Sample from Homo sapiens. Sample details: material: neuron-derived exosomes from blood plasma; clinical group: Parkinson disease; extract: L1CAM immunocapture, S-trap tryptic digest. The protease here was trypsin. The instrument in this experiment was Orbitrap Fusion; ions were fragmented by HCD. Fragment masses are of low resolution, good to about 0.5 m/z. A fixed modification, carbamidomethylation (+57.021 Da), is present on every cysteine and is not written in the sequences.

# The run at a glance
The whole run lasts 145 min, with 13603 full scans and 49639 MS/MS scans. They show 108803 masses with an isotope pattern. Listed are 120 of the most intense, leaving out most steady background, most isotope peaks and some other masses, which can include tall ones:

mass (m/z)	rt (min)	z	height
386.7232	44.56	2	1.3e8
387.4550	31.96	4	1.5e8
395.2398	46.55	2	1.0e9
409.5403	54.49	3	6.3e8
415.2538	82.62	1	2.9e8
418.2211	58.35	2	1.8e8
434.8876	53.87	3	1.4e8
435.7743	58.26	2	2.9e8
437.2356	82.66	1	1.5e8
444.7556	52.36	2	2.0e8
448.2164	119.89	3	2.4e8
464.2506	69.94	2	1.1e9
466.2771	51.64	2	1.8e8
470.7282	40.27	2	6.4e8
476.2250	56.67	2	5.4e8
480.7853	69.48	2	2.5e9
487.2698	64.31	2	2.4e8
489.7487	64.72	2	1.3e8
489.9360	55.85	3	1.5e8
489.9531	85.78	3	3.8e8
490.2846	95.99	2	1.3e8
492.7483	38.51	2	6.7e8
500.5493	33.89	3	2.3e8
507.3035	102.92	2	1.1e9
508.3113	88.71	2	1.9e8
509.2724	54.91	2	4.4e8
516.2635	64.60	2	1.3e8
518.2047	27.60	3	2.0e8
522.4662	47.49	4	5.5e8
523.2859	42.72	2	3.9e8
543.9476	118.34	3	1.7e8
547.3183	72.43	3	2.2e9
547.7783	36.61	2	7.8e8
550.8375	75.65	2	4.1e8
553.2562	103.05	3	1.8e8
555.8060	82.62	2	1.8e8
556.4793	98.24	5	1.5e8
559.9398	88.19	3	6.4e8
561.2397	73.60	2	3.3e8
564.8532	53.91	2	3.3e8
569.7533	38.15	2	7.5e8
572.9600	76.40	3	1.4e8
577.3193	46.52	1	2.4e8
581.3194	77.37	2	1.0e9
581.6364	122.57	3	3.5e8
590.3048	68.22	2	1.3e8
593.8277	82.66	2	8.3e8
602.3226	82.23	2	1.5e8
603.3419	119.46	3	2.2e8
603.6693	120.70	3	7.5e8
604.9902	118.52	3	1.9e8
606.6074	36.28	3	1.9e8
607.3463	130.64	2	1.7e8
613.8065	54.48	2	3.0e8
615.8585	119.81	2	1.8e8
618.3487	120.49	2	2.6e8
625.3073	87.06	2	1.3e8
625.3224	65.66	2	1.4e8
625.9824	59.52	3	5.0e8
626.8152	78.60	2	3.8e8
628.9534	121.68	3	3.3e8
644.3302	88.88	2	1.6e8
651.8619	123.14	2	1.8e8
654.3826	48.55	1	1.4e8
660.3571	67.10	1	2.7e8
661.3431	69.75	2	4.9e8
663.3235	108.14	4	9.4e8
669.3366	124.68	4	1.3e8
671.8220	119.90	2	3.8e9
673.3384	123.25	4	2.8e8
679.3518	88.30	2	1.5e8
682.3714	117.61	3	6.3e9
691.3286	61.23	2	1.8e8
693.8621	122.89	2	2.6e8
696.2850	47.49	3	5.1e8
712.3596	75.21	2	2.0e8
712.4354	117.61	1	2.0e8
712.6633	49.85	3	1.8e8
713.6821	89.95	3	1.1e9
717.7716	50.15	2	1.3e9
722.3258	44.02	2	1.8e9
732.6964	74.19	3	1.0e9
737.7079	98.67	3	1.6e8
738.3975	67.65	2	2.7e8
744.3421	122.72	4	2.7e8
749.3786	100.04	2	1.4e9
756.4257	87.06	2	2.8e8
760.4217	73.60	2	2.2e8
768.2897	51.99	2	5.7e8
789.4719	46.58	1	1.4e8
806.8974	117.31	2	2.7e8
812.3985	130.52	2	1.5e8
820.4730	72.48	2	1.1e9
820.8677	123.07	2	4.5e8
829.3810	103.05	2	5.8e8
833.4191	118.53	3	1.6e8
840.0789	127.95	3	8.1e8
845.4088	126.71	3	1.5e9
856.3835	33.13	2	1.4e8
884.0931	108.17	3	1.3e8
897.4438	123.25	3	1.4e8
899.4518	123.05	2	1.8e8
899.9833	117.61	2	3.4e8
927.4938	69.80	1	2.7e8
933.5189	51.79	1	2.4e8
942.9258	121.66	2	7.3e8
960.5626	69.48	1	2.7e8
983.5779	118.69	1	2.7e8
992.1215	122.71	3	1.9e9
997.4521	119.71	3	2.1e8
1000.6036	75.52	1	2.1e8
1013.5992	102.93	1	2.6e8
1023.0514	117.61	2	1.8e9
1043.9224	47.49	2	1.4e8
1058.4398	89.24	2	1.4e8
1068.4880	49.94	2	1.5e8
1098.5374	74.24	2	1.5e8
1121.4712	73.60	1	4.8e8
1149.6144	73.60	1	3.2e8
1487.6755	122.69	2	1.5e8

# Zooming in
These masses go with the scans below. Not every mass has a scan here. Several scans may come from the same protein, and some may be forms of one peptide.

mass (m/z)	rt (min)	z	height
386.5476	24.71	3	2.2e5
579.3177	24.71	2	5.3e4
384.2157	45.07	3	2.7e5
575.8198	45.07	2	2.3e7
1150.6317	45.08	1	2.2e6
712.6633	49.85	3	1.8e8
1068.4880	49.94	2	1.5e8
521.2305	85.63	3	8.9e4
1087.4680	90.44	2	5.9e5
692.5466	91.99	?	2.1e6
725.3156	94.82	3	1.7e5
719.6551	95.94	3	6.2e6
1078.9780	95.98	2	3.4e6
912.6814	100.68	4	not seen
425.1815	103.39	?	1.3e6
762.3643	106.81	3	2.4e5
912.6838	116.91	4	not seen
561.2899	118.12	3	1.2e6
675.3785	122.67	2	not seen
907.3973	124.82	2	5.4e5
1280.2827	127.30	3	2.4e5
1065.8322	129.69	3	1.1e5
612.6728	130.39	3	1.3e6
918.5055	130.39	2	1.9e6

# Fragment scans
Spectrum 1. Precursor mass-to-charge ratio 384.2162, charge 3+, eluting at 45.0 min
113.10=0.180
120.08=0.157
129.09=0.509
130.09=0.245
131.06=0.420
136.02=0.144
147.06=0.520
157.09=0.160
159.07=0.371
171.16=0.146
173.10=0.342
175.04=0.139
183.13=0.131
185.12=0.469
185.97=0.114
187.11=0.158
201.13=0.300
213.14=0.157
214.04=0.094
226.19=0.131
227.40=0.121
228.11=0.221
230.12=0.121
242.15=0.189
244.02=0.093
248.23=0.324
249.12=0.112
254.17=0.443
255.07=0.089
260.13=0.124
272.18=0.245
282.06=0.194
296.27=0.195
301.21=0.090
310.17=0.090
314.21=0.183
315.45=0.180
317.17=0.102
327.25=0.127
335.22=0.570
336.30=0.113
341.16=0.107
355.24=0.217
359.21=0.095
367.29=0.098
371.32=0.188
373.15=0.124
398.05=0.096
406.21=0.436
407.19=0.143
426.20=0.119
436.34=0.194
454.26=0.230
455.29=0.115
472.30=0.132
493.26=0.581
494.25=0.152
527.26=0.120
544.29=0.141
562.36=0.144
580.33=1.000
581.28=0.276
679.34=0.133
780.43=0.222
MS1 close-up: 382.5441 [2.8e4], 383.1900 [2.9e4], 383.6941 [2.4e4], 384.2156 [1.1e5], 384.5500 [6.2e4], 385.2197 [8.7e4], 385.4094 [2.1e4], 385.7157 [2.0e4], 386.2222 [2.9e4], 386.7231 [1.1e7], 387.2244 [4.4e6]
Fragment matches: 147.06 y1 +K | 248.23 y2 +T | 335.22 y3 +S | 406.21 y4 +A | 493.26 y5 +S | 580.33 y6 +S | 679.34 y7 +V | 780.43 y8 +T | 159.07 b2 +GT | 272.18 b3 +L | 371.32 b4 +V | 472.30 b5 +T | 373.15 b8(2+) +VSS | 129.09 y1-H2O | 317.17 y3-H2O | 254.17 b3-H2O | 454.26 b5-H2O | 131.06 a2 | 407.19 y4 M+1 | 494.25 y5 M+1 | 581.28 y6 M+1
Possible identities:
1. GTLVTVSSASTK, near certain

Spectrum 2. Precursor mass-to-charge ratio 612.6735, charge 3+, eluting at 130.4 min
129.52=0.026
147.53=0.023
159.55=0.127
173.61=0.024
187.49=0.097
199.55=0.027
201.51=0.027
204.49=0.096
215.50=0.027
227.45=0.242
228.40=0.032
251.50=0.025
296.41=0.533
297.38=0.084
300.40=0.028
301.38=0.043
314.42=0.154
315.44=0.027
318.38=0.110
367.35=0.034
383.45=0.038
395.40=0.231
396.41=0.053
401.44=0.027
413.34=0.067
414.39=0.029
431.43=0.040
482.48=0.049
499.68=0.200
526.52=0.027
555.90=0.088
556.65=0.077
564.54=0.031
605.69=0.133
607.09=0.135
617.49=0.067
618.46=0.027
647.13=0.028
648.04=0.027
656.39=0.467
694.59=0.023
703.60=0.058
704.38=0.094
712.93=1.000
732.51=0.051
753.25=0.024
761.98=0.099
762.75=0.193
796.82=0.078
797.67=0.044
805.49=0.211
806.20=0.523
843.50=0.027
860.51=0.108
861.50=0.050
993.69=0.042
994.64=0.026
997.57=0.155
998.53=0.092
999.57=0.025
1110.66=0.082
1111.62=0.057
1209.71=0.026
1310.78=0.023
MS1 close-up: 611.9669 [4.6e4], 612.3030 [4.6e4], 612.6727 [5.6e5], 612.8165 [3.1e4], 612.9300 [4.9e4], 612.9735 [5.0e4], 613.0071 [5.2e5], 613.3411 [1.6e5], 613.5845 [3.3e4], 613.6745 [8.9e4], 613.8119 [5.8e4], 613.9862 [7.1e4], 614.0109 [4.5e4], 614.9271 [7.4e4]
Fragment matches: 204.49 y2 +GK | 318.38 y3 +N | 431.43 y4 +L | 617.49 y5 +W | 732.51 y6 +D | 860.51 y7 +Q | 997.57 y8 +H | 499.68 y8(2+) | 1110.66 y9 +L | 555.90 y9(2+) | 1209.71 y10 +V | 605.69 y10(2+) | 1310.78 y11 +T | 761.98 y13(2+) +VL | 805.49 y14(2+) +S | 227.45 b2 +(fo)-VV | 314.42 b3 +S | 526.52 b5 +VL | 301.38 y3-NH3 | 843.50 y7-NH3 | 296.41 b3-H2O | 395.40 b4-H2O | 694.59 b12-H2O(2+) | 607.09 parent-H2O(3+) | 396.41 b4-H2O M+1 | 618.46 y5 M+1 | 861.50 y7 M+1 | 998.53 y8 M+1 | 1111.62 y9 M+1
Possible identities:
1. (fo)-VVSVLTVLHQDWLNGK, very likely

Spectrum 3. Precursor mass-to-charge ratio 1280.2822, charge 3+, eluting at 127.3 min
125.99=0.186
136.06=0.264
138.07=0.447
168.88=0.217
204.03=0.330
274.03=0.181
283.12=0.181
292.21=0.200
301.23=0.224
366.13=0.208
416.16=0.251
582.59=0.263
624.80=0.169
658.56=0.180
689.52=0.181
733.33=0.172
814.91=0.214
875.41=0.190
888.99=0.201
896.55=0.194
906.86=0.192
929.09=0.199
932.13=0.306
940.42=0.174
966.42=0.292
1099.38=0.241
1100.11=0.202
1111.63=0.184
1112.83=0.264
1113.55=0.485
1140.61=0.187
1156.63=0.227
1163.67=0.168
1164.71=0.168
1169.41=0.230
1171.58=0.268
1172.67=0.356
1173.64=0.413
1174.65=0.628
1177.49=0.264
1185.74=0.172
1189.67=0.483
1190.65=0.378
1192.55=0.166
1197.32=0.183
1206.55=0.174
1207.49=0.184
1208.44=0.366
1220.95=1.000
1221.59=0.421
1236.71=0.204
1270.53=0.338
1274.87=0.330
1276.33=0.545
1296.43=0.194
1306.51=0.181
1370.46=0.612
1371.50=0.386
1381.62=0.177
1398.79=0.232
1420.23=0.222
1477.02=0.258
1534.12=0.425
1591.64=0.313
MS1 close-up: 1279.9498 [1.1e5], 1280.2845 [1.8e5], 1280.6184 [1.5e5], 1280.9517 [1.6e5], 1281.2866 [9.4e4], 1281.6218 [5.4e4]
Fragment matches: 138.07 y2(2+) +QK | 689.52 y5 +DLW | 1206.55 y9 | 888.99 y13(2+) | 1113.55 y18(2+) | 1177.49 y19(2+) +Q | 1220.95 y20(2+) +S | 1270.53 y21(2+) +V | 1306.51 y22(2+) +A | 1370.46 y23(2+) +E | 1420.23 y24(2+) +V | 1477.02 y25(2+) +N | 1534.12 y26(2+) +N | 1591.64 y27(2+) +N | 301.23 b3 +NSV | 416.16 b4 +D | 1099.38 b10 | 1189.67 y9-NH3 | 283.12 b3-H2O | 1381.62 b13-NH3 | 1398.79 b25(2+) or b13 | 136.06 Y immonium | 1190.65 y9-NH3 M+1
Possible identities:
1. NSVDELNNNVEAVSQTSSSSFQ(deam)YMYLLKDLWQK, long shot
2. NSVDELNNNVEAVSQTSSSSFQYMYLLKDLWQK picked at isotope +1, long shot
3. NSVDELNNNVEAVSQTSSSSFQYMYLLKDLWQ(deam)K, long shot
4. NSVDELNNNVEAVSQ(deam)TSSSSFQYMYLLKDLWQK, long shot

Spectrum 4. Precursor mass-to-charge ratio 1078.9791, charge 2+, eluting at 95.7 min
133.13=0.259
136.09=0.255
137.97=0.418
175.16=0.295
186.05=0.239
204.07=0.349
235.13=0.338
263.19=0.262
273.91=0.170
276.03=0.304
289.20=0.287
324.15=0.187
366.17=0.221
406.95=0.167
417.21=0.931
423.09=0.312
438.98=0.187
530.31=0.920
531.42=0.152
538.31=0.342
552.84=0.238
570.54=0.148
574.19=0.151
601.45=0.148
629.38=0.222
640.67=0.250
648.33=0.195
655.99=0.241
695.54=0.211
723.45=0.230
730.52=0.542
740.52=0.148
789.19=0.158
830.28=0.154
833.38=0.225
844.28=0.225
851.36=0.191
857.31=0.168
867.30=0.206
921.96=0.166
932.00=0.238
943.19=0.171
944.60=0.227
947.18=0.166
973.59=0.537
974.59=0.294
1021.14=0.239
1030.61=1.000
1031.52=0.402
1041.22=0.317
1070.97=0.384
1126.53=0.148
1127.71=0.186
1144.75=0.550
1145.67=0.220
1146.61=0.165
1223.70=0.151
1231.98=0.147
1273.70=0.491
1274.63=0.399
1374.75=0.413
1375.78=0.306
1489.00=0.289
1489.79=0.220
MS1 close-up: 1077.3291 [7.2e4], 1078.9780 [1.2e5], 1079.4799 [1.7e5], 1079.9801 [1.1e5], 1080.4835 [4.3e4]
Fragment matches: 175.16 y1 +R | 289.20 y2 +N | 417.21 y3 +Q | 530.31 y4 +I | 629.38 y5 +V | 730.52 y6 +T | 973.59 y8 +GW | 1030.61 y9 +G | 1144.75 y10 +N | 1273.70 y11 +E | 1374.75 y12 +T | 263.19 b2 +VY | 423.09 b3 +C | 538.31 b4 +D | 867.30 b7-NH3 | 235.13 a2 | 136.09 Y immonium | 531.42 y4 M+1 | 974.59 y8 M+1 | 1031.52 y9 M+1 | 1145.67 y10 M+1 | 1274.63 y11 M+1 | 1375.78 y12 M+1
Possible identities:
1. VYCDMNTENGGWTVIQNR, near certain

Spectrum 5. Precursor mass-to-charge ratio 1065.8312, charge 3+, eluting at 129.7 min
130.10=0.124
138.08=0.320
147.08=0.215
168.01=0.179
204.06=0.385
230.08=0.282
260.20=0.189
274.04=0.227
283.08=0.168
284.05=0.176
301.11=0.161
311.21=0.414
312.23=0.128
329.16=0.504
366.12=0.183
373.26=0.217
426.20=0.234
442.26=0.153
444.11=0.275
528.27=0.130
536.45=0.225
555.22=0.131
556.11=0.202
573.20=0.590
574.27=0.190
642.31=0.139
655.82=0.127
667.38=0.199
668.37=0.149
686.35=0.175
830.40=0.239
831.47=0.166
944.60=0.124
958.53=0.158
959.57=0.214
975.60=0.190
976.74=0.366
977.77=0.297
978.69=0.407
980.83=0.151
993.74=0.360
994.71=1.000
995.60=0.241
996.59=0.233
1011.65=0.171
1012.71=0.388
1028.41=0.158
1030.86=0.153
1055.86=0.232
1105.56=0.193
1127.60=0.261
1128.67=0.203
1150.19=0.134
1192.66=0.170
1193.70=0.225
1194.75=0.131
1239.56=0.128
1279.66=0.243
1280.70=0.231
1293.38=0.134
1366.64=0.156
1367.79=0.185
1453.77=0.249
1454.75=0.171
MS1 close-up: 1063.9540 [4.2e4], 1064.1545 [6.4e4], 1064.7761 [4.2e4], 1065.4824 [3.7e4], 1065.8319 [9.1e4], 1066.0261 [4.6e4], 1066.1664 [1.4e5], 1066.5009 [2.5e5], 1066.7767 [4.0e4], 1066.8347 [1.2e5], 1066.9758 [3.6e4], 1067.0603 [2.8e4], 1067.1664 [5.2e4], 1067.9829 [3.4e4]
Fragment matches: 147.08 y1 +K | 260.20 y2 +L | 373.26 y3 +L | 536.45 y4 +Y | 667.38 y5 +M | 830.40 y6 +Y | 958.53 y7 +Q | 1105.56 y8 +F | 1192.66 y9 +S | 1279.66 y10 +S | 1366.64 y11 +S | 1453.77 y12 +S | 230.08 b2 +(fo)-NS | 329.16 b3 +V | 444.11 b4 +D | 573.20 b5 +E | 686.35 b6 +L | 1028.41 b9 +NNN | 1127.60 b10 +V | 130.10 y1-NH3 | 1367.79 y24-H2O(2+) | 311.21 b3-H2O | 426.20 b4-H2O | 555.22 b5-H2O | 556.11 b5-NH3 | 1239.56 b11-NH3 | 993.74 b19-H2O(2+) | 301.11 a3 | 574.27 b5 M+1 | 1128.67 b10 M+1 | 1280.70 y10 M+1 | 1454.75 y12 M+1
Possible identities:
1. (fo)-NSVDELNNNVEAVSQTSSSSFQYMYLLK, likely
2. NS(fo)VDELNNNVEAVSQTSSSSFQYMYLLK, long shot
The site of the modification is ambiguous.

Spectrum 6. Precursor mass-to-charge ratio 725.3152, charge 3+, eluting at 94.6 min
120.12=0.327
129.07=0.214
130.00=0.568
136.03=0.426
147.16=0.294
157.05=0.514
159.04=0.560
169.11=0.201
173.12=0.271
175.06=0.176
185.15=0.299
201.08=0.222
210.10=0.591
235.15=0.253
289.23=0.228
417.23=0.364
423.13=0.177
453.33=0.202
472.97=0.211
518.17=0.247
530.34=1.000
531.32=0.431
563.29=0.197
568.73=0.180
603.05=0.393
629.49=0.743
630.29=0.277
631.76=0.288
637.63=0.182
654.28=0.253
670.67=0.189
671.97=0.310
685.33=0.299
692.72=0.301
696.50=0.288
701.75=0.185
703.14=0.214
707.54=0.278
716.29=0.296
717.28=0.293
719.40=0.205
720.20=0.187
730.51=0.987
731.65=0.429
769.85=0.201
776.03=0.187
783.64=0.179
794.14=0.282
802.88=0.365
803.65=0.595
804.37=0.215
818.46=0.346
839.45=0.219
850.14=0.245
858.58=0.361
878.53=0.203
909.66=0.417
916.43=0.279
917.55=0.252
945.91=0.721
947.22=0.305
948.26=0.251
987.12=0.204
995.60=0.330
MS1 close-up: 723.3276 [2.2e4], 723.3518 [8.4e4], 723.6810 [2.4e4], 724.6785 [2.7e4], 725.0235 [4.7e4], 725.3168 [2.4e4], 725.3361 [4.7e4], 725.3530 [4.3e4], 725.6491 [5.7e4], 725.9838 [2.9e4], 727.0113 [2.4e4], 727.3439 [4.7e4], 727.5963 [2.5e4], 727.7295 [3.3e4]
Relative to scan 4, the neutral mass is about 16.98 Da heavier. Shared peaks include scan 4's b3, y1, y2, y3, y4, y5 and y6.
Fragment matches: 175.06 y1 +R | 289.23 y2 +N | 417.23 y3 +Q | 530.34 y4 +I | 629.49 y5 +V | 730.51 y6 +T | 916.43 y7 +W | 423.13 b3 +VYC | 685.33 b5 +DM(ox) | 235.15 a2 | 719.40 parent-H2O(3+) | 136.03 Y immonium | 159.04 W immonium | 531.32 y4 M+1 | 630.29 y5 M+1 | 731.65 y6 M+1
Possible identities:
1. VYCDM(ox)NTEN(deam)GGWTVIQNR, very likely
2. VYCDM(ox)N(deam)TENGGWTVIQNR, long shot
The site of the modification is ambiguous.

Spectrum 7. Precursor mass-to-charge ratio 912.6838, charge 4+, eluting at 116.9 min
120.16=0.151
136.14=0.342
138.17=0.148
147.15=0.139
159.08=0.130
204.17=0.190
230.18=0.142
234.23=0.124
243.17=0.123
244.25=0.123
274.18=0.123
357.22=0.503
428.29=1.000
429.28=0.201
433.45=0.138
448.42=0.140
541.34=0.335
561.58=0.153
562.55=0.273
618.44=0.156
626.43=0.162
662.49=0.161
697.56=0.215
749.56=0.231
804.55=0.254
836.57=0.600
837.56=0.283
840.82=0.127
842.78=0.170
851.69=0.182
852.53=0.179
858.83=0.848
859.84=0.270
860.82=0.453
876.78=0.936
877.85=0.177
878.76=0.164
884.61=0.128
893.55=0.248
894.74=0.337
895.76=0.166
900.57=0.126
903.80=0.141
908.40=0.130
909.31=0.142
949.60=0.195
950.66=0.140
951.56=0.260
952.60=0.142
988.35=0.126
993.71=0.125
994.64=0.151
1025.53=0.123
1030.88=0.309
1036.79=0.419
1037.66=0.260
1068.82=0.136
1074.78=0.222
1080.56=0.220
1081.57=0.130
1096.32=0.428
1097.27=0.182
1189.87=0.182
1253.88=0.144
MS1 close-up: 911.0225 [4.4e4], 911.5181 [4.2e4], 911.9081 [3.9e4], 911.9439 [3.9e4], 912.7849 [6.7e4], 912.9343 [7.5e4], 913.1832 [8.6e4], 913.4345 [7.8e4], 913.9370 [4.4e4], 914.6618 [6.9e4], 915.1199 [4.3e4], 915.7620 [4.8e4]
Fragment matches: 147.15 y1 +K | 234.23 y2 +S | 448.42 y4 +TL | 561.58 y5 +L | 662.49 y6 +T | 749.56 y7 +S | 836.57 y8 +S | 949.60 y9 +L | 697.56 y19(3+) | 1096.32 y20(2+) +T | 1253.88 y23(2+) +ESV | 243.17 b2 +(fo)-VD | 357.22 b3 +N | 428.29 b4 +A | 541.34 b5 +L | 1036.79 y10 or y29(3+) | 136.14 Y immonium | 429.28 b4 M+1 | 837.56 y8 M+1 | 950.66 y9 M+1
Possible identities:
1. (fo)-VDNALQSGNSQESVTEQDSKDSTYSLSSTLTLSK, very likely

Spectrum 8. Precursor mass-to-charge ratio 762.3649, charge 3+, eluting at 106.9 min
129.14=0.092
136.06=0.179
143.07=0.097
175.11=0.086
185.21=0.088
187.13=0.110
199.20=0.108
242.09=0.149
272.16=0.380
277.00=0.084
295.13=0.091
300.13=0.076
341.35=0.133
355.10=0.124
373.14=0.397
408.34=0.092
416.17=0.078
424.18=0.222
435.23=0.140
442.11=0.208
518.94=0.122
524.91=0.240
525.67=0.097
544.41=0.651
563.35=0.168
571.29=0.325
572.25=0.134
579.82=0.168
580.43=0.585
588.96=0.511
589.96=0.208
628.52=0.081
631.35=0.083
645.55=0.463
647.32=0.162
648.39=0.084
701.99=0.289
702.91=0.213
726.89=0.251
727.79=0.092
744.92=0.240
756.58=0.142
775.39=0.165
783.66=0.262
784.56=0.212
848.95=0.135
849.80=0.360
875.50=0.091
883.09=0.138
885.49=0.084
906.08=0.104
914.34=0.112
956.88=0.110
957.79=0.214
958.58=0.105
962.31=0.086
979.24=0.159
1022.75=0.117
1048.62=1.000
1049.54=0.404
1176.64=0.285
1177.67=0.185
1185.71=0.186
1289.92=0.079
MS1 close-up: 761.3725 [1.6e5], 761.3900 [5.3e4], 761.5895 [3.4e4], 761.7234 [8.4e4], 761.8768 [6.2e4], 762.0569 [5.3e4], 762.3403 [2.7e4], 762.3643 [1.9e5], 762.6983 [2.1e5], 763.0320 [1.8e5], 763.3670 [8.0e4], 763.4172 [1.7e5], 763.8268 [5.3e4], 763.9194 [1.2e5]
Fragment matches: 175.11 y1 +R | 435.23 y3 +PY | 563.35 y4 +K | 1048.62 y9 | 524.91 y9(2+) | 1176.64 y10 +Q | 588.96 y10(2+) | 1289.92 y11 +I | 645.55 y11(2+) | 701.99 y12(2+) +L | 783.66 y13(2+) +Y | 848.95 y14(2+) +M | 956.88 y16(2+) +SE | 143.07 b2 +(fo)-GG | 272.16 b3 +E | 373.14 b4 +T | 579.82 y10-H2O(2+) | 355.10 b4-H2O | 571.29 b6-H2O | 442.11 b5-H2O or b8(2+) | 756.58 parent-H2O(3+) | 136.06 Y immonium | 572.25 b6-H2O M+1 | 1049.54 y9 M+1 | 1177.67 y10 M+1
Possible identities:
1. (fo)-GGETSEMYLIQPDSSVKPYR, very likely

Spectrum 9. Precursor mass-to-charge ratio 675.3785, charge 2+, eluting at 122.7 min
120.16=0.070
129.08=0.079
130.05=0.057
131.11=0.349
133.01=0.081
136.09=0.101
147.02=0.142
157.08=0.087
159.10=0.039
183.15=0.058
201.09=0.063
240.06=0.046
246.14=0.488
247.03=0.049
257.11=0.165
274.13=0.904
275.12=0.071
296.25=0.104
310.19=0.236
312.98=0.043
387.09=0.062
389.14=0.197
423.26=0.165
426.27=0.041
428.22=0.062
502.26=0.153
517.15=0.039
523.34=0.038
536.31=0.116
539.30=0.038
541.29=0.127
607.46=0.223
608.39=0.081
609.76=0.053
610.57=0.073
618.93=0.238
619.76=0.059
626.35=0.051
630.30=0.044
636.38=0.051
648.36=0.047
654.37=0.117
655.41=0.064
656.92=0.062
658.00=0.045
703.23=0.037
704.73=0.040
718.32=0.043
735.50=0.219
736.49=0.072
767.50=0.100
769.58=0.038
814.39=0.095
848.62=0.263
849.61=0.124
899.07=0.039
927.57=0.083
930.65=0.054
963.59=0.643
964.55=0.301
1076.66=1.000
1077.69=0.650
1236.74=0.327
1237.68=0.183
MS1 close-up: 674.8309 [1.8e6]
Fragment matches: 147.02 y1 +K | 310.19 y2 +Y | 423.26 y3 +L | 536.31 y4 +L | 607.46 y5 +A | 735.50 y6 +Q | 848.62 y7 +L | 963.59 y8 +D | 1076.66 y9 +L | 1236.74 y10 +C | 618.93 y10(2+) | 274.13 b2 +IC | 387.09 b3 +L | 502.26 b4 +D | 814.39 b7 +LQA | 927.57 b8 +L | 129.08 y1-H2O | 257.11 b2-NH3 | 246.14 a2 | 136.09 Y immonium | 608.39 y5 M+1 | 736.49 y6 M+1 | 849.61 y7 M+1 | 964.55 y8 M+1 | 1077.69 y9 M+1 | 1237.68 y10 M+1
Possible identities:
1. ICLDLQALLYK, near certain

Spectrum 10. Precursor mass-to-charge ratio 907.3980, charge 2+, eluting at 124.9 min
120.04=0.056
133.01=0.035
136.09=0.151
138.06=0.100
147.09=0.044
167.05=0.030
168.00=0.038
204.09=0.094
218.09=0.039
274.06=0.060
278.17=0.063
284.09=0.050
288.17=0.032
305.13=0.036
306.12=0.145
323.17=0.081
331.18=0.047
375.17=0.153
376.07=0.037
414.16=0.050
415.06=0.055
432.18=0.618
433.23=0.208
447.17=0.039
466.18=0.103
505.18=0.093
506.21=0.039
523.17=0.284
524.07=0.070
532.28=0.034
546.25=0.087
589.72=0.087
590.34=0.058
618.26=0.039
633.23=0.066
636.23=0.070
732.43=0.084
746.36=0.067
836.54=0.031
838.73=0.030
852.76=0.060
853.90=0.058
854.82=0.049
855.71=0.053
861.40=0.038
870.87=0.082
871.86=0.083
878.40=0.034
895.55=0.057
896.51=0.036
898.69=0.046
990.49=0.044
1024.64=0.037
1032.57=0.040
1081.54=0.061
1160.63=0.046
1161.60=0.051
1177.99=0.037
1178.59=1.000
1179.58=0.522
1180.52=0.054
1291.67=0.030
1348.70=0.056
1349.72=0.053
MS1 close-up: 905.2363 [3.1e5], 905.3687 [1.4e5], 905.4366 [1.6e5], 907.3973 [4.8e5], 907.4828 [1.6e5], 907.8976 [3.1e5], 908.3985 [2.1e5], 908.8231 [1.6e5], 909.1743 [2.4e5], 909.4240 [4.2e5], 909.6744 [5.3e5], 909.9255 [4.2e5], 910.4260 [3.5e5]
Fragment matches: 147.09 y1 +K | 433.23 y4 +GND | 546.25 y5 +L | 732.43 y6 +W | 895.55 y7 +Y | 1024.64 y8 +E | 1081.54 y9 +G | 1178.59 y10 +P | 589.72 y10(2+) | 1291.67 y11 +L | 1348.70 y12 +G | 836.54 y14(2+) +YC | 306.12 b2 +(fo)-NY | 466.18 b3 +C | 523.17 b4 +G | 636.23 b5 +L | 878.40 y7-NH3 | 1160.63 y10-H2O | 1161.60 y10-NH3 | 288.17 b2-H2O | 505.18 b4-H2O | 618.26 b5-H2O | 278.17 a2 | 136.09 Y immonium | 524.07 b4 M+1 | 896.51 y7 M+1 | 1179.58 y10 M+1 | 1349.72 y12 M+1
Possible identities:
1. (fo)-NYCGLPGEYWLGNDK, very likely

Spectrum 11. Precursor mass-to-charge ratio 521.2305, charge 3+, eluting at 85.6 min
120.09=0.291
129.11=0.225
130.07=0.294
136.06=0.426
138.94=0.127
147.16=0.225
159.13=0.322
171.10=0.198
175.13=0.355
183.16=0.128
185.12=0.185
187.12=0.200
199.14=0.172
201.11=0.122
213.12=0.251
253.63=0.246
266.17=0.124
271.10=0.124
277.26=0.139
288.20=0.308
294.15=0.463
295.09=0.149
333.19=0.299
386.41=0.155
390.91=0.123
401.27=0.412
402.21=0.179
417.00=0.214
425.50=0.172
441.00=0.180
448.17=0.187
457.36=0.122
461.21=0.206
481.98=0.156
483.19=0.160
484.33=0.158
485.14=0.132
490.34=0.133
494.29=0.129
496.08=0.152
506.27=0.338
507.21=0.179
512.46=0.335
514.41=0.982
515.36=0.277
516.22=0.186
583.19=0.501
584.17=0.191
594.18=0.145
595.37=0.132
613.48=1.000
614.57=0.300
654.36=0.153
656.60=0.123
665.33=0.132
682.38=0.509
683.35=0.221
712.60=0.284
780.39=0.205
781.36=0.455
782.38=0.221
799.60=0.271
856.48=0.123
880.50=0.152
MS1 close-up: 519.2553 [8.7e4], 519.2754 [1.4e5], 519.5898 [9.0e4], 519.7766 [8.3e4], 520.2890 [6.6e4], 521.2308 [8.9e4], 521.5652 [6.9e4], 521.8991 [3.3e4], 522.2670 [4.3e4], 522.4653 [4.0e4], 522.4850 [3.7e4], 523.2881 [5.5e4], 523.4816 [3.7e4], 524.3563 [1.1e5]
Fragment matches: 147.16 y1 +K | 333.19 y2 +W | 448.17 y3 +N(deam) | 781.36 y5 +WM(ox) | 880.50 y6 +V | 441.00 y6(2+) | 490.34 y7(2+) +V | 583.19 b6 | 682.38 b7 +V | 129.11 y1-H2O | 130.07 y1-NH3 | 159.13 W immonium | 584.17 b6 M+1 | 683.35 b7 M+1 | 782.38 y5 M+1
Possible identities:
1. HGTDDGVVWM(ox)N(deam)WK, near certain

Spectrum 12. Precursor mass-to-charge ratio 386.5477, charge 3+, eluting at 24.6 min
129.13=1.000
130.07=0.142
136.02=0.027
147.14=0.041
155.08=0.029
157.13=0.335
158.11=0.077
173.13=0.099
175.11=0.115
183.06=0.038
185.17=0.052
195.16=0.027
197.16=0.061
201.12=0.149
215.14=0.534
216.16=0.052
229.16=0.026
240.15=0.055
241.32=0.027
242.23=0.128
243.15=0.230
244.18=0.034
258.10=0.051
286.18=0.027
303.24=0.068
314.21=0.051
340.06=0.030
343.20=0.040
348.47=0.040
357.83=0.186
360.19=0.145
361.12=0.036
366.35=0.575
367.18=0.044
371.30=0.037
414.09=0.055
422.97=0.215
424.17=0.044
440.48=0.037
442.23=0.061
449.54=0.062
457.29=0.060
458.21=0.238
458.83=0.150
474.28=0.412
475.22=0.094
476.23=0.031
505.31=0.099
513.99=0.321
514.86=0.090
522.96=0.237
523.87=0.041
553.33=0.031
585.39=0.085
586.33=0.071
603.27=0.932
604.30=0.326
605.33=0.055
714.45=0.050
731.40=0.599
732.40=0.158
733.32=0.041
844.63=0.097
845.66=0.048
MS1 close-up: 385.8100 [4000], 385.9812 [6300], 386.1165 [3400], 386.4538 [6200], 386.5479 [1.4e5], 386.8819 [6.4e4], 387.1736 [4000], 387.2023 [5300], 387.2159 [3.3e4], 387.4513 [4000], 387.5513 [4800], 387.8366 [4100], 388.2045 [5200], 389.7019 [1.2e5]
Fragment matches: 175.11 y1 +R | 303.24 y3 +GA | 360.19 y4 +G | 474.28 y5 +N | 603.27 y6 +E | 731.40 y7 +K | 366.35 y7(2+) | 422.97 y8(2+) +L | 458.21 y9(2+) +A | 522.96 y10(2+) +E | 243.15 b2 +LE | 314.21 b3 +A | 157.13 y1-H2O | 215.14 a2 | 361.12 y4 M+1 | 475.22 y5 M+1 | 604.30 y6 M+1 | 732.40 y7 M+1
Possible identities:
1. LEALKENGGAR, very likely
2. ELAEEAARLR, long shot
More than one peptide fits the precursor and some of the fragments.

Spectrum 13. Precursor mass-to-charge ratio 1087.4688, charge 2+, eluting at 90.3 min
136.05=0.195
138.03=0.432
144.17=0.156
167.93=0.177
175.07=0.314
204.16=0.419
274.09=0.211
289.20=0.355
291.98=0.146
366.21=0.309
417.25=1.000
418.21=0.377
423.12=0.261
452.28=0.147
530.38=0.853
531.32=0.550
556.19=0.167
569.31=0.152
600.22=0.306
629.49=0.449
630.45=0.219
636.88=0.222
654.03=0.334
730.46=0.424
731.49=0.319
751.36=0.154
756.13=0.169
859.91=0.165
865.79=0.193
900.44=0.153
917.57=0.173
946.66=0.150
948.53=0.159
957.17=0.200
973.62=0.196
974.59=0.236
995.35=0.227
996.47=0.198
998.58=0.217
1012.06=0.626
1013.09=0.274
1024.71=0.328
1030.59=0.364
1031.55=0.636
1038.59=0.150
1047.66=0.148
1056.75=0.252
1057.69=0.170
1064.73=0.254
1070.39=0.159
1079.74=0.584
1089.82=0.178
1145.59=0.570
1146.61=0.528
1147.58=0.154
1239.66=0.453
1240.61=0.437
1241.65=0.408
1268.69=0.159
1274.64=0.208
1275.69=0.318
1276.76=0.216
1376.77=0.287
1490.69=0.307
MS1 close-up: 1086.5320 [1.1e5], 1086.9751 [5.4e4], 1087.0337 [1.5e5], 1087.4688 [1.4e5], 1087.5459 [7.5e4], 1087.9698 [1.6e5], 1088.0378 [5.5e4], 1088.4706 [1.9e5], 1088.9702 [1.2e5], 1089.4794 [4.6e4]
Same neutral mass as scan 6, in a different charge state, but 4 min earlier. Shared peaks include that scan's b3, y1, y2, y3, y4, y5 and y6.
Fragment matches: 175.07 y1 +R | 289.20 y2 +N | 417.25 y3 +Q | 530.38 y4 +I | 629.49 y5 +V | 730.46 y6 +T | 973.62 y8 +GW | 1030.59 y9 +G | 1145.59 y10 +N(deam) | 1274.64 y11 +E | 423.12 b3 +VYC | 900.44 b7 | 136.05 Y immonium | 418.21 y3 M+1 | 630.45 y5 M+1
Possible identities:
1. VYCDM(ox)NTEN(deam)GGWTVIQNR, likely
2. VYCDM(ox)NTENGGWTVIQ(deam)NR, long shot
The site of the modification is ambiguous.

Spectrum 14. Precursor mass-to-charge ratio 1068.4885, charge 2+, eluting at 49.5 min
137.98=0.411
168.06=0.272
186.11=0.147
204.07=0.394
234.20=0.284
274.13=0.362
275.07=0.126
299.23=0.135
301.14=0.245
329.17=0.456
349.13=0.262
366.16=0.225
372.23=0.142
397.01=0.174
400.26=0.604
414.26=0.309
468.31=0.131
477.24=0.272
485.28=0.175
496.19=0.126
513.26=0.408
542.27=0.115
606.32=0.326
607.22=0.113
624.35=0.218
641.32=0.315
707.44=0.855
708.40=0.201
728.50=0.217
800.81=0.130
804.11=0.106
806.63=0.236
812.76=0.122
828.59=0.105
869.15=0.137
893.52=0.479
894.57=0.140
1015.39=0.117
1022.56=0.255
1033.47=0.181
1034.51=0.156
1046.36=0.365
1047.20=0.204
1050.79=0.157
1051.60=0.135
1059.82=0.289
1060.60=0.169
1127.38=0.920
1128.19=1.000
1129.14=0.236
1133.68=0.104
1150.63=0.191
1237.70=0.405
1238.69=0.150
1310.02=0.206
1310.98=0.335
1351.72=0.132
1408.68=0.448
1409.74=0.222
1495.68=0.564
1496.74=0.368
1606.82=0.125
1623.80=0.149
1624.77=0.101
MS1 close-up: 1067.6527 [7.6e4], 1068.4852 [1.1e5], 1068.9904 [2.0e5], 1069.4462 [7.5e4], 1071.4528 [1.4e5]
Fragment matches: 234.20 y2 +SK | 349.13 y3 +D | 477.24 y4 +Q | 606.32 y5 +E | 707.44 y6 +T | 806.63 y7 +V | 893.52 y8 +S | 1022.56 y9 +E | 1150.63 y10 +Q | 1237.70 y11 +S | 1351.72 y12 +N | 1408.68 y13 +G | 1495.68 y14 +S | 1623.80 y15 +Q | 869.15 y16(2+) +L | 329.17 b3 +VDN | 400.26 b4 +A | 513.26 b5 +L | 641.32 b6 +Q | 728.50 b7 +S | 1606.82 y15-NH3 | 496.19 b5-NH3 | 624.35 b6-NH3 | 301.14 a3 | 372.23 a4 | 485.28 a5 | 1059.82 parent-H2O(2+) | 607.22 y5 M+1 | 708.40 y6 M+1 | 894.57 y8 M+1 | 1238.69 y11 M+1 | 1409.74 y13 M+1 | 1496.74 y14 M+1 | 1624.77 y15 M+1
Possible identities:
1. VDNALQSGNSQESVTEQDSK, near certain

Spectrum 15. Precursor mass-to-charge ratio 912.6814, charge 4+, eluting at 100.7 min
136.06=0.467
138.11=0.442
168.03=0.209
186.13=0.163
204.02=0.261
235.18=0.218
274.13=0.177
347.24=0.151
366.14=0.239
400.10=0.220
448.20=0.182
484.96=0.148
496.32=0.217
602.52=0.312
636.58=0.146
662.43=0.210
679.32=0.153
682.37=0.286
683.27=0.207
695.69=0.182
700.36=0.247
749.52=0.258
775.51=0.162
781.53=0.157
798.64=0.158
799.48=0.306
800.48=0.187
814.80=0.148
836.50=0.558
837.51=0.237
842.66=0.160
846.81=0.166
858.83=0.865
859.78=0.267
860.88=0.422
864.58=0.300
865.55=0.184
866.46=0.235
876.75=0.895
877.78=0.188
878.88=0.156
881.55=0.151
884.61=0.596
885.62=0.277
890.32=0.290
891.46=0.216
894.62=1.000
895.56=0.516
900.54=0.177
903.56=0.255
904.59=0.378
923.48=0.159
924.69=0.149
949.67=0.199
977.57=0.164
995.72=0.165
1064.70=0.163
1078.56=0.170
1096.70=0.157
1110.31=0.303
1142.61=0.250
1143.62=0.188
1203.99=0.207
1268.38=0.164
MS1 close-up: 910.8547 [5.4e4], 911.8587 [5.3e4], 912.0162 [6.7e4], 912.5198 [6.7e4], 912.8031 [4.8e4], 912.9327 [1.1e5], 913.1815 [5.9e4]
Fragment matches: none
Possible identities: unassigned

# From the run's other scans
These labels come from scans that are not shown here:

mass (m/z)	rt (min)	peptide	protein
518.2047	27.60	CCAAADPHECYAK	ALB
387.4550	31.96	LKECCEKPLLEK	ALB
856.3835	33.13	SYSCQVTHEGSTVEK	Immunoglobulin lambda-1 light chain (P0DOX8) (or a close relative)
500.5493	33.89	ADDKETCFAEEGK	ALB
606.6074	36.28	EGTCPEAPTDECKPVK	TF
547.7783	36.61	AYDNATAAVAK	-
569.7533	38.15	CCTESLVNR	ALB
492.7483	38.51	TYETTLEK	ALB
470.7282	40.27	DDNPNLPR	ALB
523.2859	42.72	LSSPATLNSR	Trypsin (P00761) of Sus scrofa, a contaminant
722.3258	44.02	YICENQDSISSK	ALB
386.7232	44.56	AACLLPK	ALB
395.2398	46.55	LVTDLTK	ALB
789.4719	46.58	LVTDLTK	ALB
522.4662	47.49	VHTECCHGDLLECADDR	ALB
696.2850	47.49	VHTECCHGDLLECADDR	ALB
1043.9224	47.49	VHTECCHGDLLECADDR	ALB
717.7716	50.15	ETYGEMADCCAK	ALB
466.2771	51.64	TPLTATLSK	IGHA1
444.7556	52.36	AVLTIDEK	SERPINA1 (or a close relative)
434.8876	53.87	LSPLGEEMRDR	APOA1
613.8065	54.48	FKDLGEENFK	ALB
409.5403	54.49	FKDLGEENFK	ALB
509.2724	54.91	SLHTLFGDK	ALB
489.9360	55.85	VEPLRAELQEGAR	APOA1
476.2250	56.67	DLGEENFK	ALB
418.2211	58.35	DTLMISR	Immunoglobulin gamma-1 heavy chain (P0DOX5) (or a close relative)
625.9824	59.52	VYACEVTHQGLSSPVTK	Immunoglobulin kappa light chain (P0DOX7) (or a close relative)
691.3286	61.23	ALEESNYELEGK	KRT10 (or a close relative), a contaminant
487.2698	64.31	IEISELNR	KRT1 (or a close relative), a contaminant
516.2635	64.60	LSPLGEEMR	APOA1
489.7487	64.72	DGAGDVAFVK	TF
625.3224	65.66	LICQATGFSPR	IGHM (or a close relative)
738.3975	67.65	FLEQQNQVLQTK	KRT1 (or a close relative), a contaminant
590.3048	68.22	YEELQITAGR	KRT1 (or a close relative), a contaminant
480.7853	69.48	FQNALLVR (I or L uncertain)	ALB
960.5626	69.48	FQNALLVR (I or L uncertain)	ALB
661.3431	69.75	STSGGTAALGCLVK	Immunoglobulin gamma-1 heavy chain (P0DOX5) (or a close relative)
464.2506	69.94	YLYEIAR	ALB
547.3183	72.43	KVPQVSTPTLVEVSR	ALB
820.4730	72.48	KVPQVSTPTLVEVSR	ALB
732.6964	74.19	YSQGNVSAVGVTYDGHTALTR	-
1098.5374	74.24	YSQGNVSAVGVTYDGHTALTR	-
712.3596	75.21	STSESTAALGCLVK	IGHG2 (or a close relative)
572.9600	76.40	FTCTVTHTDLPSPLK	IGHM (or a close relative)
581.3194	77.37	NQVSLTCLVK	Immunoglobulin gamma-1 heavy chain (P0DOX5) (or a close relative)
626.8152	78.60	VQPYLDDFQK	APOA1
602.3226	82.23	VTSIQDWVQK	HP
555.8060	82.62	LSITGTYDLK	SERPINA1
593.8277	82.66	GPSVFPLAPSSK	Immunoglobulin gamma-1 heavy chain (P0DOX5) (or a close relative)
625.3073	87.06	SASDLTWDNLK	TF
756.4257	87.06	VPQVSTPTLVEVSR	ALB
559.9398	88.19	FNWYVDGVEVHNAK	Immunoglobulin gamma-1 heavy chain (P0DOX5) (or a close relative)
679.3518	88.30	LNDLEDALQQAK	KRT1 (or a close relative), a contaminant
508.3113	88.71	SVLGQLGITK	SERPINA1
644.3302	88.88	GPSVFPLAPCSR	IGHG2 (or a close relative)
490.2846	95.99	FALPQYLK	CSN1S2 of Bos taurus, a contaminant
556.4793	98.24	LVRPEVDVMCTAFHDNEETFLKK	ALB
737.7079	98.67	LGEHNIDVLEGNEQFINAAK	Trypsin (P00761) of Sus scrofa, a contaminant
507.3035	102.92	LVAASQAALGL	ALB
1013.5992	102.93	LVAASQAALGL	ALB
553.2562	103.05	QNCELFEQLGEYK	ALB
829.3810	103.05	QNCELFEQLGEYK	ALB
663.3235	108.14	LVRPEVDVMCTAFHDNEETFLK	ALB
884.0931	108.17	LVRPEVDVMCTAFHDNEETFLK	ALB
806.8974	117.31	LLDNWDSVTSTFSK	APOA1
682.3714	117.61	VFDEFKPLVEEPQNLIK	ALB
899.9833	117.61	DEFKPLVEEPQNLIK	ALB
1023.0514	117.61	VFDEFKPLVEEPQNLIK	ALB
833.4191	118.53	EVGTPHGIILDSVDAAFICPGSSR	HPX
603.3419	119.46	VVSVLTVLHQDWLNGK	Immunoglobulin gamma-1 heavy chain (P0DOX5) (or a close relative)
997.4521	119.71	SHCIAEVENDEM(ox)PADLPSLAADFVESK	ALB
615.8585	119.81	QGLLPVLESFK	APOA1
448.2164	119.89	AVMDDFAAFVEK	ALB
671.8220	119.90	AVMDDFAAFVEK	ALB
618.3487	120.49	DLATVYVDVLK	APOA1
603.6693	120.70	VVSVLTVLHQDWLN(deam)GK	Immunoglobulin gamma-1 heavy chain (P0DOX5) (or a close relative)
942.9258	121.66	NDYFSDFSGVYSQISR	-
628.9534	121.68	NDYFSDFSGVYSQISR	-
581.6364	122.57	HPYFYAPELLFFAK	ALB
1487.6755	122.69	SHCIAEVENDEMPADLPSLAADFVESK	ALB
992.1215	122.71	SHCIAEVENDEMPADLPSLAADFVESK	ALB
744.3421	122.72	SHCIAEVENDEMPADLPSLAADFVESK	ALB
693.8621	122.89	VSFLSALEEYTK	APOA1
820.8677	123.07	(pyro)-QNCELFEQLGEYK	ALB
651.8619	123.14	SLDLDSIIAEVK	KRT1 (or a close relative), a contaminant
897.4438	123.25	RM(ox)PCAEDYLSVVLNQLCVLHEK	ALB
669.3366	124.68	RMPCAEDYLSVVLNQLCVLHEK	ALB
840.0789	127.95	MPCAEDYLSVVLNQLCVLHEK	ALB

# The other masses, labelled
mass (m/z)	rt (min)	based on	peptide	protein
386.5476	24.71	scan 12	LEALKENGGAR	APOA1
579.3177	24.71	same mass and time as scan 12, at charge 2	LEALKENGGAR	APOA1
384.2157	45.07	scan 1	GTLVTVSSASTK	Immunoglobulin gamma-1 heavy chain (P0DOX5)
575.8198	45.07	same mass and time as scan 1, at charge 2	GTLVTVSSASTK	Immunoglobulin gamma-1 heavy chain (P0DOX5)
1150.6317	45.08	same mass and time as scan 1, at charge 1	GTLVTVSSASTK	Immunoglobulin gamma-1 heavy chain (P0DOX5)
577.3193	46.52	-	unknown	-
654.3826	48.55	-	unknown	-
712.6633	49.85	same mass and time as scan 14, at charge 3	VDNALQSGNSQESVTEQDSK	Immunoglobulin kappa light chain (P0DOX7) (or a close relative)
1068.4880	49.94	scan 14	VDNALQSGNSQESVTEQDSK	Immunoglobulin kappa light chain (P0DOX7) (or a close relative)
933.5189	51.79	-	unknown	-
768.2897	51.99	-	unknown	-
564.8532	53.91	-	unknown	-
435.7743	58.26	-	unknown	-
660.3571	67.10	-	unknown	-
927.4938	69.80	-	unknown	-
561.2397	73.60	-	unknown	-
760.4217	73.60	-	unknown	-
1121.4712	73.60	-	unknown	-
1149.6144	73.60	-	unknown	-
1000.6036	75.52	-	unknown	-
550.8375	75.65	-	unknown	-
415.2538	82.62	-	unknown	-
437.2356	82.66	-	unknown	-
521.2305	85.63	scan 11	HGTDDGVVWM(ox)N(deam)WK	FGB
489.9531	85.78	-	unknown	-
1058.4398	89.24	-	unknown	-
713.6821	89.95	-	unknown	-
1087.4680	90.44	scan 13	VYCDM(ox)NTEN(deam)GGWTVIQNR (site uncertain)	FGB
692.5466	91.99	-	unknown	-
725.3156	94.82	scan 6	VYCDM(ox)NTEN(deam)GGWTVIQNR (site uncertain)	FGB
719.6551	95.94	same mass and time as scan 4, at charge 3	VYCDMNTENGGWTVIQNR	FGB
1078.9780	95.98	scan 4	VYCDMNTENGGWTVIQNR	FGB
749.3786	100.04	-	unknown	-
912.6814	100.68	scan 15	unknown	-
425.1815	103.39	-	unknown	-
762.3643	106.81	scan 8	(fo)-GGETSEMYLIQPDSSVKPYR	FGB
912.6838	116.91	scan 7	(fo)-VDNALQSGNSQESVTEQDSKDSTYSLSSTLTLSK	Immunoglobulin kappa light chain (P0DOX7) (or a close relative)
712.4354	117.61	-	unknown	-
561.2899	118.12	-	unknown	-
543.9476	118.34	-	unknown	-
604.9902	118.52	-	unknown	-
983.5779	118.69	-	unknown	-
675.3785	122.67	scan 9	ICLDLQALLYK	PF4V1
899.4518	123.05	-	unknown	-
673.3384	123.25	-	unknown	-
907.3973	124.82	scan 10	(fo)-NYCGLPGEYWLGNDK	FGB
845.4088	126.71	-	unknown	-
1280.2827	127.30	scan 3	NSVDELNNNVEAVSQTSSSSFQ(deam)YMYLLKDLWQK (modification uncertain)	FGB
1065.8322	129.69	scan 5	(fo)-NSVDELNNNVEAVSQTSSSSFQYMYLLK (site uncertain)	FGB
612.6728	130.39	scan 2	(fo)-VVSVLTVLHQDWLNGK	Immunoglobulin gamma-1 heavy chain (P0DOX5) (or a close relative)
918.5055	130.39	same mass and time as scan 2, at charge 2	(fo)-VVSVLTVLHQDWLNGK	Immunoglobulin gamma-1 heavy chain (P0DOX5) (or a close relative)
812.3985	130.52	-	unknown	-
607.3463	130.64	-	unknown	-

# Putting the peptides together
- Scans 1 and 2: 2 peptides of Immunoglobulin gamma-1 heavy chain (P0DOX5). These scans cover residues 112-123 and 304-319 of its 449 residues. 1 of the peptides could also come from a close relative.
- Scans 3, 4, 5, 6, 8, 10, 11 and 13: 6 peptides of Fibrinogen beta chain (FGB, P02675). These scans cover residues 125-157, 248-285, 314-328 and 459-471 of its 491 residues.
- Scans 7 and 14: 2 peptides of Immunoglobulin kappa light chain (P0DOX7). These scans cover residues 150-183 of its 214 residues. Each could also come from a close relative.